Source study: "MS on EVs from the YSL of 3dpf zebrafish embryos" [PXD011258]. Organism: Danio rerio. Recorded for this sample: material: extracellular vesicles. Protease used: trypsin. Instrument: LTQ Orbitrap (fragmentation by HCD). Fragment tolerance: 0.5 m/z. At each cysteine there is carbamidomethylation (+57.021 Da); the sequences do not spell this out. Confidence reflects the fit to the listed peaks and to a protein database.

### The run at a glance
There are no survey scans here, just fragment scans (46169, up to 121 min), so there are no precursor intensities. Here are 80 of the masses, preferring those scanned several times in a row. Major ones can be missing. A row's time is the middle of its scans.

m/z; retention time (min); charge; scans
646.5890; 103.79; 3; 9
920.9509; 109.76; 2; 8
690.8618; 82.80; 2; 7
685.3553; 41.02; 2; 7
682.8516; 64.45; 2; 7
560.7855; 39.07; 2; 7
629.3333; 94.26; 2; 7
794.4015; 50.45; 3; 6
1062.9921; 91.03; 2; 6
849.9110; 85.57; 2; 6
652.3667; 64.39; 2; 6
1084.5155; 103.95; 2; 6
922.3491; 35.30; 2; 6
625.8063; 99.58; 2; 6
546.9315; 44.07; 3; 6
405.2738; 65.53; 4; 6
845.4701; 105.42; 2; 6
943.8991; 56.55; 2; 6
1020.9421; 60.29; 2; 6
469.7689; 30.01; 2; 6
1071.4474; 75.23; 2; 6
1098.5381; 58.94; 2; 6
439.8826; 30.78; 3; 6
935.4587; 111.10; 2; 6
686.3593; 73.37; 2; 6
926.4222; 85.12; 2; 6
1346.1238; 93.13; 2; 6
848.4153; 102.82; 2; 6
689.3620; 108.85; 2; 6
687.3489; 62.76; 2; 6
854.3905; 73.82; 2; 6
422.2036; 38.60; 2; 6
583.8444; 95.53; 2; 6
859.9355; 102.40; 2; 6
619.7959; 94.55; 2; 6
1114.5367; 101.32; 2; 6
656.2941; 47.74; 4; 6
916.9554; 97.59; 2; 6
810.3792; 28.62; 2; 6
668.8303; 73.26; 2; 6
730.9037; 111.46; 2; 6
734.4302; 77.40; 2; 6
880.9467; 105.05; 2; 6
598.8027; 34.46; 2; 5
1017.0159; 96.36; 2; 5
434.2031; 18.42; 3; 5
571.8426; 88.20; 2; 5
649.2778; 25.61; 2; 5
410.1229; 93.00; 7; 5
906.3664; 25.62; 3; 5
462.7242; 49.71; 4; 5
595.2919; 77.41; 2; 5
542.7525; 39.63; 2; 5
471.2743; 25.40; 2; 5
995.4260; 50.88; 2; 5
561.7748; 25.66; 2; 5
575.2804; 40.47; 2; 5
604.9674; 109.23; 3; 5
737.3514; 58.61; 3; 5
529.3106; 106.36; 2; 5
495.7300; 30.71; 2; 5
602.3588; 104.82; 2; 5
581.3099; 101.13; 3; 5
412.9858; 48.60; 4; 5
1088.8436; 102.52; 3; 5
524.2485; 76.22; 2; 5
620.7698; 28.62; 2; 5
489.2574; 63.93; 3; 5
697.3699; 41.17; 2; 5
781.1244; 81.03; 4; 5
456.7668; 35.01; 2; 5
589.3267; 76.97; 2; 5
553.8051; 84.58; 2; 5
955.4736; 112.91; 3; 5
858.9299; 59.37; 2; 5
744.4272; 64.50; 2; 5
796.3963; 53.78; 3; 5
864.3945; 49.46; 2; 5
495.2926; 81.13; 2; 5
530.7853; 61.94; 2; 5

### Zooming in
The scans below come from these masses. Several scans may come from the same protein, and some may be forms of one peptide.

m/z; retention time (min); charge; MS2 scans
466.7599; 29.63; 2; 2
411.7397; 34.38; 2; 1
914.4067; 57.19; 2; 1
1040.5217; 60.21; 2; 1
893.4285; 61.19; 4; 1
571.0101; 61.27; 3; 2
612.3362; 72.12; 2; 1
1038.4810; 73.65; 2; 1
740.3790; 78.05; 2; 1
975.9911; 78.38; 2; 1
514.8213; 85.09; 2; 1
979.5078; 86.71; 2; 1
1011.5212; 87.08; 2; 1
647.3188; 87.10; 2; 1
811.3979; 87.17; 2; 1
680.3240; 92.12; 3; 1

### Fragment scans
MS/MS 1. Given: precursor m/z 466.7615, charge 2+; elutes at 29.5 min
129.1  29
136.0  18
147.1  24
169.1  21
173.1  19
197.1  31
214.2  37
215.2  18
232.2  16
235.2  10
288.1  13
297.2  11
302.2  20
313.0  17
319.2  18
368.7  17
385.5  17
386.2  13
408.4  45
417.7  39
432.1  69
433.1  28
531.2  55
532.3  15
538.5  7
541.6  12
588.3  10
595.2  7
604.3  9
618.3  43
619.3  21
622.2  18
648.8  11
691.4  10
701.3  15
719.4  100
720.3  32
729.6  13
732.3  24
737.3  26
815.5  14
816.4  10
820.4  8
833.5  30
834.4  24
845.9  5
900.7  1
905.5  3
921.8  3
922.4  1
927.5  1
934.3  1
ID: VNTSVISGR [near certain]
From: Titin isoform X1 (ttn.2, A0AC58GHF7)
Ion assignments: 197.1 (b2-NH3+) | 214.2 (b2+) | 232.2 (y2+) | 297.2 (b3-H2O+) | 302.2 (y3-NH3+) | 319.2 (y3+) | 408.4 (y8-H2O++) | 417.7 (y8++) | 432.1 (y4+) | 433.1 (y4+ isotope) | 531.2 (y5+) | 532.3 (y5+ isotope) | 618.3 (y6+) | 619.3 (y6+ isotope) | 701.3 (b7+) | 719.4 (y7+) | 720.3 (y7+ isotope) | 815.5 (y8-H2O+) | 833.5 (y8+)

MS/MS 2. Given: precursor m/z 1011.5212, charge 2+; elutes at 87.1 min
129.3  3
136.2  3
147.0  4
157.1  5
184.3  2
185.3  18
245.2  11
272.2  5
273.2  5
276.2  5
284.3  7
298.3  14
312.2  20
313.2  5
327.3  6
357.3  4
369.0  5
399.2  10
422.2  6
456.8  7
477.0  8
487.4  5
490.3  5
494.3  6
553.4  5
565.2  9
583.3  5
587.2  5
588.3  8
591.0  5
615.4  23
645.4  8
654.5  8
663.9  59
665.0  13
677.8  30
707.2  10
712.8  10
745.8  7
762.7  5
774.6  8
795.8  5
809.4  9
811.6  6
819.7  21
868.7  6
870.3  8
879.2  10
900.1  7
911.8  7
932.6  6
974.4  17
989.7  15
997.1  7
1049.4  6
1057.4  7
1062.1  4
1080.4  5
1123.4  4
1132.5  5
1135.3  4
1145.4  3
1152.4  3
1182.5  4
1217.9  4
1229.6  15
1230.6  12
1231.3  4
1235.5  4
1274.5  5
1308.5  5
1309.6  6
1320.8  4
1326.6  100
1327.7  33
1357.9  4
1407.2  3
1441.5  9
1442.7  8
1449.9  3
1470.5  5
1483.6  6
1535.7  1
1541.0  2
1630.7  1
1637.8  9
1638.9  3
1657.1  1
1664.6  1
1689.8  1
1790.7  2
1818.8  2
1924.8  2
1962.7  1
ID: LAISPVDPPGTPNCIDVTR [near certain]
From: Titin isoform X1 (ttn.2, A0AC58GHF7)
Ion assignments: 185.3 (b2+) | 276.2 (y2+) | 298.3 (b3+) | 490.3 (y4+) | 553.4 (a6+) | 615.4 (y11++) | 663.9 (y12++) | 819.7 (y15++) | 974.4 (y8+) | 1132.5 (y10+) | 1229.6 (y11+) | 1230.6 (y11+ isotope) | 1308.5 (y12-H2O+) | 1309.6 (y12-NH3+) | 1326.6 (y12+) | 1327.7 (y12+ isotope) | 1441.5 (y13+) | 1442.7 (y13+ isotope) | 1630.7 (b16-NH3+) | 1637.8 (y15+) | 1638.9 (y15+ isotope)

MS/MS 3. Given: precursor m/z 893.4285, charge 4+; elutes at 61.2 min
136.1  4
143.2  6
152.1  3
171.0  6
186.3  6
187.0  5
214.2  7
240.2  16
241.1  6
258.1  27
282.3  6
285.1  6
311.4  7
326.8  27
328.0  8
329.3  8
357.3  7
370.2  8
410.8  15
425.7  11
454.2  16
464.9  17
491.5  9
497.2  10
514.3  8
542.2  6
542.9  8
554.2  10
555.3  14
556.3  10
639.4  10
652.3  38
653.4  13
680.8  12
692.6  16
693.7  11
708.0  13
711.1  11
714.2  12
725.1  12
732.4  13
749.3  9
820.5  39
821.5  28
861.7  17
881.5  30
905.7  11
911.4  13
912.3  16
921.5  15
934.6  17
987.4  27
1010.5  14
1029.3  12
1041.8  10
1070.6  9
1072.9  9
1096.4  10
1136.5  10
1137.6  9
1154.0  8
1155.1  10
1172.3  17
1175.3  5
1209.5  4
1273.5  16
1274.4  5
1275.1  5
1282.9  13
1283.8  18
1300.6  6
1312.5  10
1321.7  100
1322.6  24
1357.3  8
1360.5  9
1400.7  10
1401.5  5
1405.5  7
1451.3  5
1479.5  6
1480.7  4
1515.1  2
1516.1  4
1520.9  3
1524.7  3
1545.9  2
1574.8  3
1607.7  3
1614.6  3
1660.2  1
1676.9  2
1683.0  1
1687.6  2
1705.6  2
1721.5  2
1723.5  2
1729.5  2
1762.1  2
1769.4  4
ID: VSAVNAAGTSAPSDASQYAHCKDPTYTPAPPSVPR [near certain]
From: Titin isoform X1 (ttn.2, A0AC58GHF7)
Ion assignments: 136.1 (imm Y) | 186.3 (y3++) | 187.0 (b2+) | 240.2 (b3-H2O+) | 258.1 (b3+) | 326.8 (y6++) | 357.3 (b4+) | 410.8 (y8++) | 454.2 (b5-NH3+) | 542.2 (b6+) | 542.9 (y10++) | 555.3 (y5+) | 652.3 (y6+) | 653.4 (y6+ isotope) | 820.5 (y8+) | 881.5 (y24+++) | 911.4 (b11-H2O+) | 921.5 (y9+) | 1010.5 (y29+++) | 1029.3 (y18++) | 1096.4 (b13-NH3+) | 1172.3 (y21++) | 1273.5 (y23++) | 1321.7 (y24++) | 1357.3 (y25++) | 1400.7 (y26++) | 1515.1 (y29++) | 1607.7 (y31++)

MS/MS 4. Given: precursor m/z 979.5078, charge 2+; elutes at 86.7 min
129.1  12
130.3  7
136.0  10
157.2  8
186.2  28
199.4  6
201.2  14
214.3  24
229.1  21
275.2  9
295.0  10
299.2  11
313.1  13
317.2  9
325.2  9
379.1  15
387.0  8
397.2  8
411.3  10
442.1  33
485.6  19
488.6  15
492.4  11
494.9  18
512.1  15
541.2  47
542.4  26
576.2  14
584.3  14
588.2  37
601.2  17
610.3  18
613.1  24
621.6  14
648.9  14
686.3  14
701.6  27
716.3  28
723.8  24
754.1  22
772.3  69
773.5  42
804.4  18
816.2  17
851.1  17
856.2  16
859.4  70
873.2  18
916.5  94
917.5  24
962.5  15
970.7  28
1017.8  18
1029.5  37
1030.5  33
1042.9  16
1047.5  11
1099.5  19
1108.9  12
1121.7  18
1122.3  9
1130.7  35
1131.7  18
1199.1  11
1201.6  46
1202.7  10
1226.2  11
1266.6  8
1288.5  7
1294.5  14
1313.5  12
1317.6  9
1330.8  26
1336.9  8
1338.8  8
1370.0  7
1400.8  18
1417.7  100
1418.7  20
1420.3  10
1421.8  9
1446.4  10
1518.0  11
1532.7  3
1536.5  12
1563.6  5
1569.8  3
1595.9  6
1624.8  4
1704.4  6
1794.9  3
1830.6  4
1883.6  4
ID: DIVNVSEATLGSPSPSSLGK [near certain]
From: Poly [ADP-ribose] polymerase (parp4, A0A8M6Z886)
Ion assignments: 129.1 (y1-H2O+) | 186.2 (y2-H2O+) | 201.2 (a2+) | 229.1 (b2+) | 299.2 (y3-H2O+) | 317.2 (y3+) | 442.1 (b4+) | 541.2 (b5+) | 588.2 (y6+) | 601.2 (y13++) | 610.3 (b6-H2O+) | 772.3 (y8+) | 773.5 (y8+ isotope) | 859.4 (y9+) | 916.5 (y10+) | 917.5 (y10+ isotope) | 970.7 (parent-H2O++) | 1029.5 (y11+) | 1099.5 (b11+) | 1130.7 (y12+) | 1131.7 (y12+ isotope) | 1201.6 (y13+) | 1202.7 (y13+ isotope) | 1266.6 (b13-NH3+) | 1330.8 (y14+) | 1417.7 (y15+) | 1418.7 (y15+ isotope) | 1624.8 (b17-NH3+) | 1794.9 (b19-NH3+)

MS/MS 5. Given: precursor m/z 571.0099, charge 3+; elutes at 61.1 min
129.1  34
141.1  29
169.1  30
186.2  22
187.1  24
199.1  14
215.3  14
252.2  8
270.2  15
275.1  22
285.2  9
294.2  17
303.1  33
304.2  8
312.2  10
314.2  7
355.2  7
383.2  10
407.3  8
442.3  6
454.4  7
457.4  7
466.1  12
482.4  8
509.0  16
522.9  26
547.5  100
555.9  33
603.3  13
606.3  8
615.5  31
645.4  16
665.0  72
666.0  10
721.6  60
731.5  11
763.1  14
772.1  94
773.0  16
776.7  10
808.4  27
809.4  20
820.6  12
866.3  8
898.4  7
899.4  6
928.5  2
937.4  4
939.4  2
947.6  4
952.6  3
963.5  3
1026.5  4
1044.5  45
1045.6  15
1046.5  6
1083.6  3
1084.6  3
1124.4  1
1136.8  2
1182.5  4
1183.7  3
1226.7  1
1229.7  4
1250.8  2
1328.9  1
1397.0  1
ID: APTIVGKPTDKPVLFK [near certain]
From: Dolichyl-diphosphooligosaccharide--protein glycosyltransferase 48 kDa subunit (ddost, Q6NYS8)
Ion assignments: 129.1 (y1-H2O+) | 141.1 (a2+) | 169.1 (b2+) | 252.2 (b3-H2O+) | 270.2 (b3+) | 294.2 (y2+) | 355.2 (a4+) | 383.2 (b4+) | 407.3 (y3+) | 454.4 (a5+) | 482.4 (b5+) | 522.9 (y9++) | 547.5 (y15+++) | 603.3 (y5+ or b12++) | 606.3 (y11-H2O++) | 615.5 (y11++) | 665.0 (y12++) | 721.6 (y13++) | 731.5 (y6+) | 763.1 (y14-H2O++) | 772.1 (y14++) | 820.6 (y15++) | 947.6 (y8+) | 963.5 (b10-NH3+) | 1026.5 (y9-H2O+) | 1044.5 (y9+) | 1045.6 (y9+ isotope) | 1229.7 (y11+) | 1328.9 (y12+)

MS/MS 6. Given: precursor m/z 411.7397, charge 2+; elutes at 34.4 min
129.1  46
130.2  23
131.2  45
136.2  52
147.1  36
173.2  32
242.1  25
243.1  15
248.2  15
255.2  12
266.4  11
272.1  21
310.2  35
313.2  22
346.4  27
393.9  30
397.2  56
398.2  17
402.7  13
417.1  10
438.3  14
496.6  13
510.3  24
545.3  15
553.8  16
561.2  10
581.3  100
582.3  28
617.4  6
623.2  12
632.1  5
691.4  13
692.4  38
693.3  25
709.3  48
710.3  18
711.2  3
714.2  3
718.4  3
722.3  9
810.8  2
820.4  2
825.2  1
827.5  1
ID: IQAISYK [near certain]
From: Titin isoform X1 (ttn.2, A0AC58GHF7)
Ion assignments: 129.1 (y1-H2O+) | 136.2 (imm Y) | 147.1 (y1+) | 242.1 (b2+) | 310.2 (y2+) | 313.2 (b3+) | 346.4 (y6-H2O++) | 397.2 (y3+) | 398.2 (y3+ isotope) | 402.7 (parent-H2O++) | 510.3 (y4+) | 581.3 (y5+) | 582.3 (y5+ isotope) | 691.4 (y6-H2O+) | 692.4 (y6-NH3+) | 709.3 (y6+) | 710.3 (y6+ isotope)

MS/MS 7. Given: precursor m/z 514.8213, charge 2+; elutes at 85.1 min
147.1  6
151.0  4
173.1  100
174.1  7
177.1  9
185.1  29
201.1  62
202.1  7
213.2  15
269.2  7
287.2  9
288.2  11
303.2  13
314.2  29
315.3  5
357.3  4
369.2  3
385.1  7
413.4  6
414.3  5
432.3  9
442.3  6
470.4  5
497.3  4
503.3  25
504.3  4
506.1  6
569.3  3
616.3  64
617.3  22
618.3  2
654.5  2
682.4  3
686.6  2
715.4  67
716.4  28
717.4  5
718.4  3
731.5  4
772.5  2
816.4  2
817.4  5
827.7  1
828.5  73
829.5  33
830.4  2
ID: SLLVLAEGVK [near certain]
From: Uncharacterized protein LOC100101650 precursor (a2m3b, F1QIP9)
Ion assignments: 147.1 (y1+) | 173.1 (a2+) | 201.1 (b2+) | 303.2 (y3+) | 314.2 (b3+) | 413.4 (b4+) | 432.3 (y4+) | 503.3 (y5+) | 504.3 (y5+ isotope) | 616.3 (y6+) | 617.3 (y6+ isotope) | 715.4 (y7+) | 716.4 (y7+ isotope) | 828.5 (y8+) | 829.5 (y8+ isotope)

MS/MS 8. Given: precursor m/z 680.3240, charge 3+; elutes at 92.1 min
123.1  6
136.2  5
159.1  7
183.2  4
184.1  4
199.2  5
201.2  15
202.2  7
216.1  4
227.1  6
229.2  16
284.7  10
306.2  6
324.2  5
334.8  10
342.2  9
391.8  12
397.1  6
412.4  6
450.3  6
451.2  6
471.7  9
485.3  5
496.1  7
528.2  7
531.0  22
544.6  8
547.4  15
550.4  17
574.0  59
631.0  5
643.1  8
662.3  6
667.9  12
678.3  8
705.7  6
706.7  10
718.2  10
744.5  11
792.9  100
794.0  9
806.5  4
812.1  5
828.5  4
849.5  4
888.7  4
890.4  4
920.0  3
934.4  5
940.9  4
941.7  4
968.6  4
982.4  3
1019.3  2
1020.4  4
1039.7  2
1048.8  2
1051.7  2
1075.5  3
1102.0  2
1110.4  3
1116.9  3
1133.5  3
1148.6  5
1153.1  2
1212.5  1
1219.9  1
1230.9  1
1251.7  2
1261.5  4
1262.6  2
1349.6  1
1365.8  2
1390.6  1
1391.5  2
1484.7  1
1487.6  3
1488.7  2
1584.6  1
ID: DIIIPPEIEMDATCHER [near certain]
From: Titin isoform X1 (ttn.2, A0AC58GHF7)
Ion assignments: 201.2 (a2+) | 229.2 (b2+) | 324.2 (b3-H2O+) | 342.2 (b3+) | 744.5 (y12++) | 792.9 (y13++) | 849.5 (y14++) | 1019.3 (y8+) | 1020.4 (b9+) | 1148.6 (y9+) | 1261.5 (y10+) | 1262.6 (y10+ isotope) | 1390.6 (y11+) | 1487.6 (y12+) | 1488.7 (y12+ isotope) | 1584.6 (y13+)

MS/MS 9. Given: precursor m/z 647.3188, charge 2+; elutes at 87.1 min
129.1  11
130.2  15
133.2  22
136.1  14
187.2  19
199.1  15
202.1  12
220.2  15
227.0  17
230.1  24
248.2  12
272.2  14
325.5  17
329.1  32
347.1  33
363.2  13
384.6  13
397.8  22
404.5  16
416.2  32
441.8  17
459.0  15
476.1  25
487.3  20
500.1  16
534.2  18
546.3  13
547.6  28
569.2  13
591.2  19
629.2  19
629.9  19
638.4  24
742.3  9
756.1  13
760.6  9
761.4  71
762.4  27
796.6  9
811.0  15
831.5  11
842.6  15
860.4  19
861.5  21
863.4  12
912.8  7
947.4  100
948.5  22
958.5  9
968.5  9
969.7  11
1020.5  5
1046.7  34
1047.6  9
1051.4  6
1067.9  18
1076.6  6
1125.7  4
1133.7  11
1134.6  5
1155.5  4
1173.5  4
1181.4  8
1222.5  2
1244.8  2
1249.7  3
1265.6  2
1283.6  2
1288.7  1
ID: CSVSVIGDIMGR [near certain]
From: Uncharacterized protein LOC100101650 precursor (a2m3b, F1QIP9)
Ion assignments: 220.2 (a2+) | 230.1 (b2-H2O+) | 248.2 (b2+) | 329.1 (b3-H2O+) | 347.1 (b3+) | 363.2 (y3+) | 416.2 (b4-H2O+) | 476.1 (y4+) | 591.2 (y5+) | 638.4 (parent-H2O++) | 761.4 (y7+) | 762.4 (y7+ isotope) | 860.4 (y8+) | 947.4 (y9+) | 948.5 (y9+ isotope) | 1046.7 (y10+) | 1047.6 (y10+ isotope) | 1133.7 (y11+) | 1134.6 (y11+ isotope)

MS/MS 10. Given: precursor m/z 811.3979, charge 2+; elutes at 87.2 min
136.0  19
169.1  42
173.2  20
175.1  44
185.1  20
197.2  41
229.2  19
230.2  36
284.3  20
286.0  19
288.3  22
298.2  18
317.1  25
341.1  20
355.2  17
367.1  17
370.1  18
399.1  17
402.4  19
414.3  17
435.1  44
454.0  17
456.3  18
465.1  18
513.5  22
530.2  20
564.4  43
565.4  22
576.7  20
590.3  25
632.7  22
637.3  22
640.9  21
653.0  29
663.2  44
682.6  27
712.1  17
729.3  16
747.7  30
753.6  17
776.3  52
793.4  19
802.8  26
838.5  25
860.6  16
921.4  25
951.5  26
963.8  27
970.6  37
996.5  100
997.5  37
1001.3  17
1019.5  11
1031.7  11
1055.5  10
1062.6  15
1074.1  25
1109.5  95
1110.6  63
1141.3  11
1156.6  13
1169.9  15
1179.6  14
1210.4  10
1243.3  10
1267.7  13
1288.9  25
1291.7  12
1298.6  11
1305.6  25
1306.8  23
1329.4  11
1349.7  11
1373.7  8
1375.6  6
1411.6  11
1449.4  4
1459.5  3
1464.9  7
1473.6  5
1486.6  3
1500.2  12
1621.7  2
ID: DGGSPVLGYIVECQK [near certain]
From: Titin isoform X1 (ttn.2, A0AC58GHF7)
Ion assignments: 136.0 (imm Y) | 173.2 (b2+) | 230.2 (b3+) | 317.1 (b4+) | 414.3 (b5+) | 435.1 (y3+) | 564.4 (y4+) | 663.2 (y5+) | 776.3 (y6+) | 921.4 (y7-H2O+) | 996.5 (y8+) | 997.5 (y8+ isotope) | 1109.5 (y9+) | 1110.6 (y9+ isotope) | 1305.6 (y11+) | 1306.8 (y11+ isotope) | 1375.6 (y12-NH3+) | 1449.4 (y13+)

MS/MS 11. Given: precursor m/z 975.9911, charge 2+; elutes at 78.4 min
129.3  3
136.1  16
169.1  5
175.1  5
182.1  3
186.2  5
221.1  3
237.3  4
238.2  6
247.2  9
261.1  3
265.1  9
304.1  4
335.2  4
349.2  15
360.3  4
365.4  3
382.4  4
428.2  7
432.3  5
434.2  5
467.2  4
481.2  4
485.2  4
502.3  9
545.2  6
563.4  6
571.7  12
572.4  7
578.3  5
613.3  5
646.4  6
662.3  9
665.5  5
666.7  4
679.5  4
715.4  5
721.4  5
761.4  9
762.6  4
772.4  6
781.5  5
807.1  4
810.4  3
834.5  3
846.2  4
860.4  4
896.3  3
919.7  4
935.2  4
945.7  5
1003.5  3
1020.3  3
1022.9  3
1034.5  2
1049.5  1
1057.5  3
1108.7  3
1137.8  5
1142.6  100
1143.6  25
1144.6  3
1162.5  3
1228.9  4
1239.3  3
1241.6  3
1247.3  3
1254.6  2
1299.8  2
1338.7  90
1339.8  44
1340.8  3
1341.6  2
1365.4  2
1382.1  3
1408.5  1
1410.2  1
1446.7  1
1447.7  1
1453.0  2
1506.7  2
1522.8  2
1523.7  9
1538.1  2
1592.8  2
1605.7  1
ID: YTYGQPVPGQVVVEVCR [near certain]
From: Uncharacterized protein LOC100101650 precursor (a2m3b, F1QIP9)
Ion assignments: 175.1 (y1+) | 247.2 (b2-H2O+) | 265.1 (b2+) | 335.2 (y2+) | 428.2 (b3+) | 434.2 (y3+) | 467.2 (b4-H2O+) | 485.2 (b4+) | 545.2 (y4-H2O+) | 571.7 (y10++) | 613.3 (b5+) | 662.3 (y5+) | 761.4 (y6+) | 860.4 (y7+) | 1142.6 (y10+) | 1143.6 (y10+ isotope) | 1338.7 (y12+) | 1339.8 (y12+ isotope) | 1523.7 (y14+)

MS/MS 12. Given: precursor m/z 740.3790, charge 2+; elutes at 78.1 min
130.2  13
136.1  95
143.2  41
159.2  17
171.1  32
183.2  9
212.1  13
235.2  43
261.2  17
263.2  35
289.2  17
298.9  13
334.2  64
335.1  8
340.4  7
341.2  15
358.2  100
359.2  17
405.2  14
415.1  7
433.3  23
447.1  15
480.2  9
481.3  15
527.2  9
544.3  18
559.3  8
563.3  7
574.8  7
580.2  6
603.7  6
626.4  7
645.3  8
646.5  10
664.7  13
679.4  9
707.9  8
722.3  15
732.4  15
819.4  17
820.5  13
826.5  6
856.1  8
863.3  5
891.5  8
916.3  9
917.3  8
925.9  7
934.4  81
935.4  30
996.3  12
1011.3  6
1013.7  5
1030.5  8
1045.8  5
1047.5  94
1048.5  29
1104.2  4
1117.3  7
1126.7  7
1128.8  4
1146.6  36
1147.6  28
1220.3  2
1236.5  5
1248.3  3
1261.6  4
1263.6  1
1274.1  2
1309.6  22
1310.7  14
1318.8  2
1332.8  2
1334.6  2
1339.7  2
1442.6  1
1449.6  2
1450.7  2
ID: AVYVLDSSTWPNK [near certain]
From: Uncharacterized protein LOC100101650 precursor (a2m3b, F1QIP9)
Ion assignments: 130.2 (y1-NH3+) | 136.1 (imm Y) | 143.2 (a2+) | 159.2 (imm W) | 171.1 (b2+) | 261.2 (y2+) | 334.2 (b3+) | 341.2 (y3-NH3+) | 358.2 (y3+) | 359.2 (y3+ isotope) | 405.2 (a4+) | 415.1 (b4-H2O+) | 433.3 (b4+) | 527.2 (y4-NH3+) | 544.3 (y4+) | 645.3 (y5+) | 646.5 (y11-H2O++) | 732.4 (y6+) | 819.4 (y7+) | 934.4 (y8+) | 935.4 (y8+ isotope) | 1030.5 (y9-NH3+) | 1047.5 (y9+) | 1048.5 (y9+ isotope) | 1146.6 (y10+) | 1147.6 (y10+ isotope) | 1309.6 (y11+) | 1310.7 (y11+ isotope)

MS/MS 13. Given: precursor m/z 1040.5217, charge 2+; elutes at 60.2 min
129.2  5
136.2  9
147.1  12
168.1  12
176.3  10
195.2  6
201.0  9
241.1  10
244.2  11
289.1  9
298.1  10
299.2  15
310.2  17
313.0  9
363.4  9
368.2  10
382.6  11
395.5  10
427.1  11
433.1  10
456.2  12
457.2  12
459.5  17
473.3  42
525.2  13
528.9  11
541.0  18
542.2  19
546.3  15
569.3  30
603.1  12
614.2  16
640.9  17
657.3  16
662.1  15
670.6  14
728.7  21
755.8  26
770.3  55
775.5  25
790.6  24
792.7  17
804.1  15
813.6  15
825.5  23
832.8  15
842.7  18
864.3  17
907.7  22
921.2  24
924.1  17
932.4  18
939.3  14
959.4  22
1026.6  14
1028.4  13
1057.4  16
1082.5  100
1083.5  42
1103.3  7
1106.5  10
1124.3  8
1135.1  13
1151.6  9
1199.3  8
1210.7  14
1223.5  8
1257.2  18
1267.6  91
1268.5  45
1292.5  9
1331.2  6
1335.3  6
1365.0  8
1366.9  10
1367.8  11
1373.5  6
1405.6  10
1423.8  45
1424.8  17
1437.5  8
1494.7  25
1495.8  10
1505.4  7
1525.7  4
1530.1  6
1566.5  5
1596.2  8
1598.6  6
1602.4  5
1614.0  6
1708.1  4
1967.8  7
ID: LSAENAAGVGQPSQPTVYYK [near certain]
From: Titin isoform X1 (ttn.2, A0AC58GHF7)
Ion assignments: 129.2 (y1-H2O+) | 136.2 (imm Y) | 147.1 (y1+) | 201.0 (b2+) | 244.2 (a3+) | 310.2 (y2+) | 456.2 (y3-NH3+) | 473.3 (y3+) | 569.3 (b6-NH3+) | 657.3 (b7+) | 770.3 (y6+) | 1082.5 (y9+) | 1083.5 (y9+ isotope) | 1210.7 (y10+) | 1267.6 (y11+) | 1268.5 (y11+ isotope) | 1292.5 (b14-H2O+) | 1423.8 (y13+) | 1424.8 (y13+ isotope) | 1494.7 (y14+) | 1495.8 (y14+ isotope)

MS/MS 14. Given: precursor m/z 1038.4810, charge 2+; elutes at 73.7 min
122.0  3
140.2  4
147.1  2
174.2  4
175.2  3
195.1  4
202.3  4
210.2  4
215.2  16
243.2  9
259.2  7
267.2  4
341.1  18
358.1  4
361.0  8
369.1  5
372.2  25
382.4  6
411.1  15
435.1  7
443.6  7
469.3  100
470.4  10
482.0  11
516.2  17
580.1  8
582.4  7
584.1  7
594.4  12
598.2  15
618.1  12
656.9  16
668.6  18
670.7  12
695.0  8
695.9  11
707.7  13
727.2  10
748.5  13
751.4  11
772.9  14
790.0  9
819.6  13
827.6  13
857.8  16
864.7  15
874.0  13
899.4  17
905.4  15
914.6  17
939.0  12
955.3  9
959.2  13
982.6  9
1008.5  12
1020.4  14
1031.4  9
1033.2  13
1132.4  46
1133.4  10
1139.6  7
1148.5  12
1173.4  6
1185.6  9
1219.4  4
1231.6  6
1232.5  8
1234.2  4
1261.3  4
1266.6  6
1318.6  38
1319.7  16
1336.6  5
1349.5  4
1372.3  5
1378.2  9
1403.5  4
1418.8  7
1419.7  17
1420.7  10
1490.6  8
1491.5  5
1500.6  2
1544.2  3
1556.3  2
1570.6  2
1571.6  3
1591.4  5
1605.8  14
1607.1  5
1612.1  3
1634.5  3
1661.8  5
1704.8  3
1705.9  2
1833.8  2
ID: IEEVDATSVTCSWEPPQK [near certain]
From: Titin isoform X1 (ttn.2, A0AC58GHF7)
Ion assignments: 147.1 (y1+) | 215.2 (a2+) | 243.2 (b2+) | 372.2 (b3+ or y3+) | 469.3 (y4+) | 470.4 (y4+ isotope) | 598.2 (y5+) | 1031.4 (y8+) | 1132.4 (y9+) | 1133.4 (y9+ isotope) | 1231.6 (y10+) | 1318.6 (y11+) | 1319.7 (y11+ isotope) | 1419.7 (y12+) | 1420.7 (y12+ isotope) | 1490.6 (y13+) | 1491.5 (y13+ isotope) | 1605.8 (y14+) | 1833.8 (y16+)

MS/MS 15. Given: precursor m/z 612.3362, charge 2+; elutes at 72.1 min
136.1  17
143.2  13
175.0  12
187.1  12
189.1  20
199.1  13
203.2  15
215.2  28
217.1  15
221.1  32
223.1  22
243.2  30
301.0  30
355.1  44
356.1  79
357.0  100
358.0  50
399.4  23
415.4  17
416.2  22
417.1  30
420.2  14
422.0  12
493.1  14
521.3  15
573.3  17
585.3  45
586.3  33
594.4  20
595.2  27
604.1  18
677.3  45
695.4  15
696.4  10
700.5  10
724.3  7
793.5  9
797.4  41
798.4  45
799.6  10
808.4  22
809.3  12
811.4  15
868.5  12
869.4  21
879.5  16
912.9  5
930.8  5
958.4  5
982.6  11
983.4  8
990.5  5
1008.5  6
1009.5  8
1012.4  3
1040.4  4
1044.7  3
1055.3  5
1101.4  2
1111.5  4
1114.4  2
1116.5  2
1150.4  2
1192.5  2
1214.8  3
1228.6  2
ID: ELIAPDPAEIR [near certain]
From: U3 small nucleolar RNA-interacting protein 2 isoform X1 (rrp9, A0ACD6B6H1)
Ion assignments: 175.0 (y1+) | 215.2 (a2+) | 243.2 (b2+) | 356.1 (b3+) | 417.1 (y3+) | 585.3 (y5+) | 604.1 (parent-NH3++) | 700.5 (y6+) | 797.4 (y7+) | 868.5 (y8+)

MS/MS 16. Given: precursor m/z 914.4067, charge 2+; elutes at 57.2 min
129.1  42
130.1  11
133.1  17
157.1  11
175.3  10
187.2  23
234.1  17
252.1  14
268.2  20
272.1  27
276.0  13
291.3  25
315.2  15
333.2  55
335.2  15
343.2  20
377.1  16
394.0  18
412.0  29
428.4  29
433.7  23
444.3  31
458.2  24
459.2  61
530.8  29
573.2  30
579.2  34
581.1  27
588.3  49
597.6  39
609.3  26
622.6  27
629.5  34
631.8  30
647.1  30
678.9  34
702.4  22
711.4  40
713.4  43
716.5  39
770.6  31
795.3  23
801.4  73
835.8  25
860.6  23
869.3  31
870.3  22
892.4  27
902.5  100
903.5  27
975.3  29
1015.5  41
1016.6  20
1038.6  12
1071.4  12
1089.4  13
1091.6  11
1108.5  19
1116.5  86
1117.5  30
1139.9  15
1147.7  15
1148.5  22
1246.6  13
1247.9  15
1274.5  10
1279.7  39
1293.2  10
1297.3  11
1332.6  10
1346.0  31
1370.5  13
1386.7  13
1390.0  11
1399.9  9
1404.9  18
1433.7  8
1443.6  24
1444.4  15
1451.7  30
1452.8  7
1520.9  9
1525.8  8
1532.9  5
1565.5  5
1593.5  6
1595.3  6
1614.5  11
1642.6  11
ID: TDCGDYTLTVENPAGSK [near certain]
From: Titin isoform X1 (ttn.2, A0AC58GHF7)
Ion assignments: 129.1 (y1-H2O+) | 234.1 (y2+) | 377.1 (b3+) | 459.2 (y5+) | 573.2 (y6+) | 702.4 (y7+) | 795.3 (b7-H2O+) | 801.4 (y8+) | 902.5 (y9+) | 903.5 (y9+ isotope) | 1015.5 (y10+) | 1016.6 (y10+ isotope) | 1108.5 (b10-H2O+) | 1116.5 (y11+) | 1117.5 (y11+ isotope) | 1279.7 (y12+) | 1433.7 (y14-H2O+) | 1451.7 (y14+) | 1452.8 (y14+ isotope) | 1593.5 (y15-H2O+)

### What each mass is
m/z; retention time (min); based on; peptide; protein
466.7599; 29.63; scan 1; VNTSVISGR; ttn.2
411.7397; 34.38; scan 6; IQAISYK; ttn.2
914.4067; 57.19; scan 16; TDCGDYTLTVENPAGSK; ttn.2
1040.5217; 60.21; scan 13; LSAENAAGVGQPSQPTVYYK; ttn.2
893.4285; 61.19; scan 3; VSAVNAAGTSAPSDASQYAHCKDPTYTPAPPSVPR; ttn.2
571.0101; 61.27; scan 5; APTIVGKPTDKPVLFK; ddost
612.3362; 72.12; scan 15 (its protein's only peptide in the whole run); ELIAPDPAEIR; rrp9 (rests on one peptide)
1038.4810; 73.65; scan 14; IEEVDATSVTCSWEPPQK; ttn.2
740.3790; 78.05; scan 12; AVYVLDSSTWPNK; a2m3b
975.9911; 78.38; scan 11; YTYGQPVPGQVVVEVCR; a2m3b
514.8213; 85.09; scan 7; SLLVLAEGVK; a2m3b
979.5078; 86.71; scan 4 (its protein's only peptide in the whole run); DIVNVSEATLGSPSPSSLGK; parp4 (rests on one peptide)
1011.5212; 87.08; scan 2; LAISPVDPPGTPNCIDVTR; ttn.2
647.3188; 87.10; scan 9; CSVSVIGDIMGR; a2m3b
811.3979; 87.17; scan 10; DGGSPVLGYIVECQK; ttn.2
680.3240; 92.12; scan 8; DIIIPPEIEMDATCHER; ttn.2

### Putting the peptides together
- Scans 1, 2, 3, 6, 8, 10, 13, 14 and 16: 9 peptides of Titin isoform X1 (ttn.2, A0AC58GHF7). These scans cover residues 15979-15995, 16527-16541, 16597-16613, 22591-22610, 23554-23560, 26504-26512, 26548-26566, 28011-28045 and 28537-28554 of its 31820 residues.
- Scans 7, 9, 11 and 12: 4 peptides of Uncharacterized protein LOC100101650 precursor (a2m3b, F1QIP9). These scans cover residues 270-286, 399-411, 911-920 and 955-966 of its 1455 residues.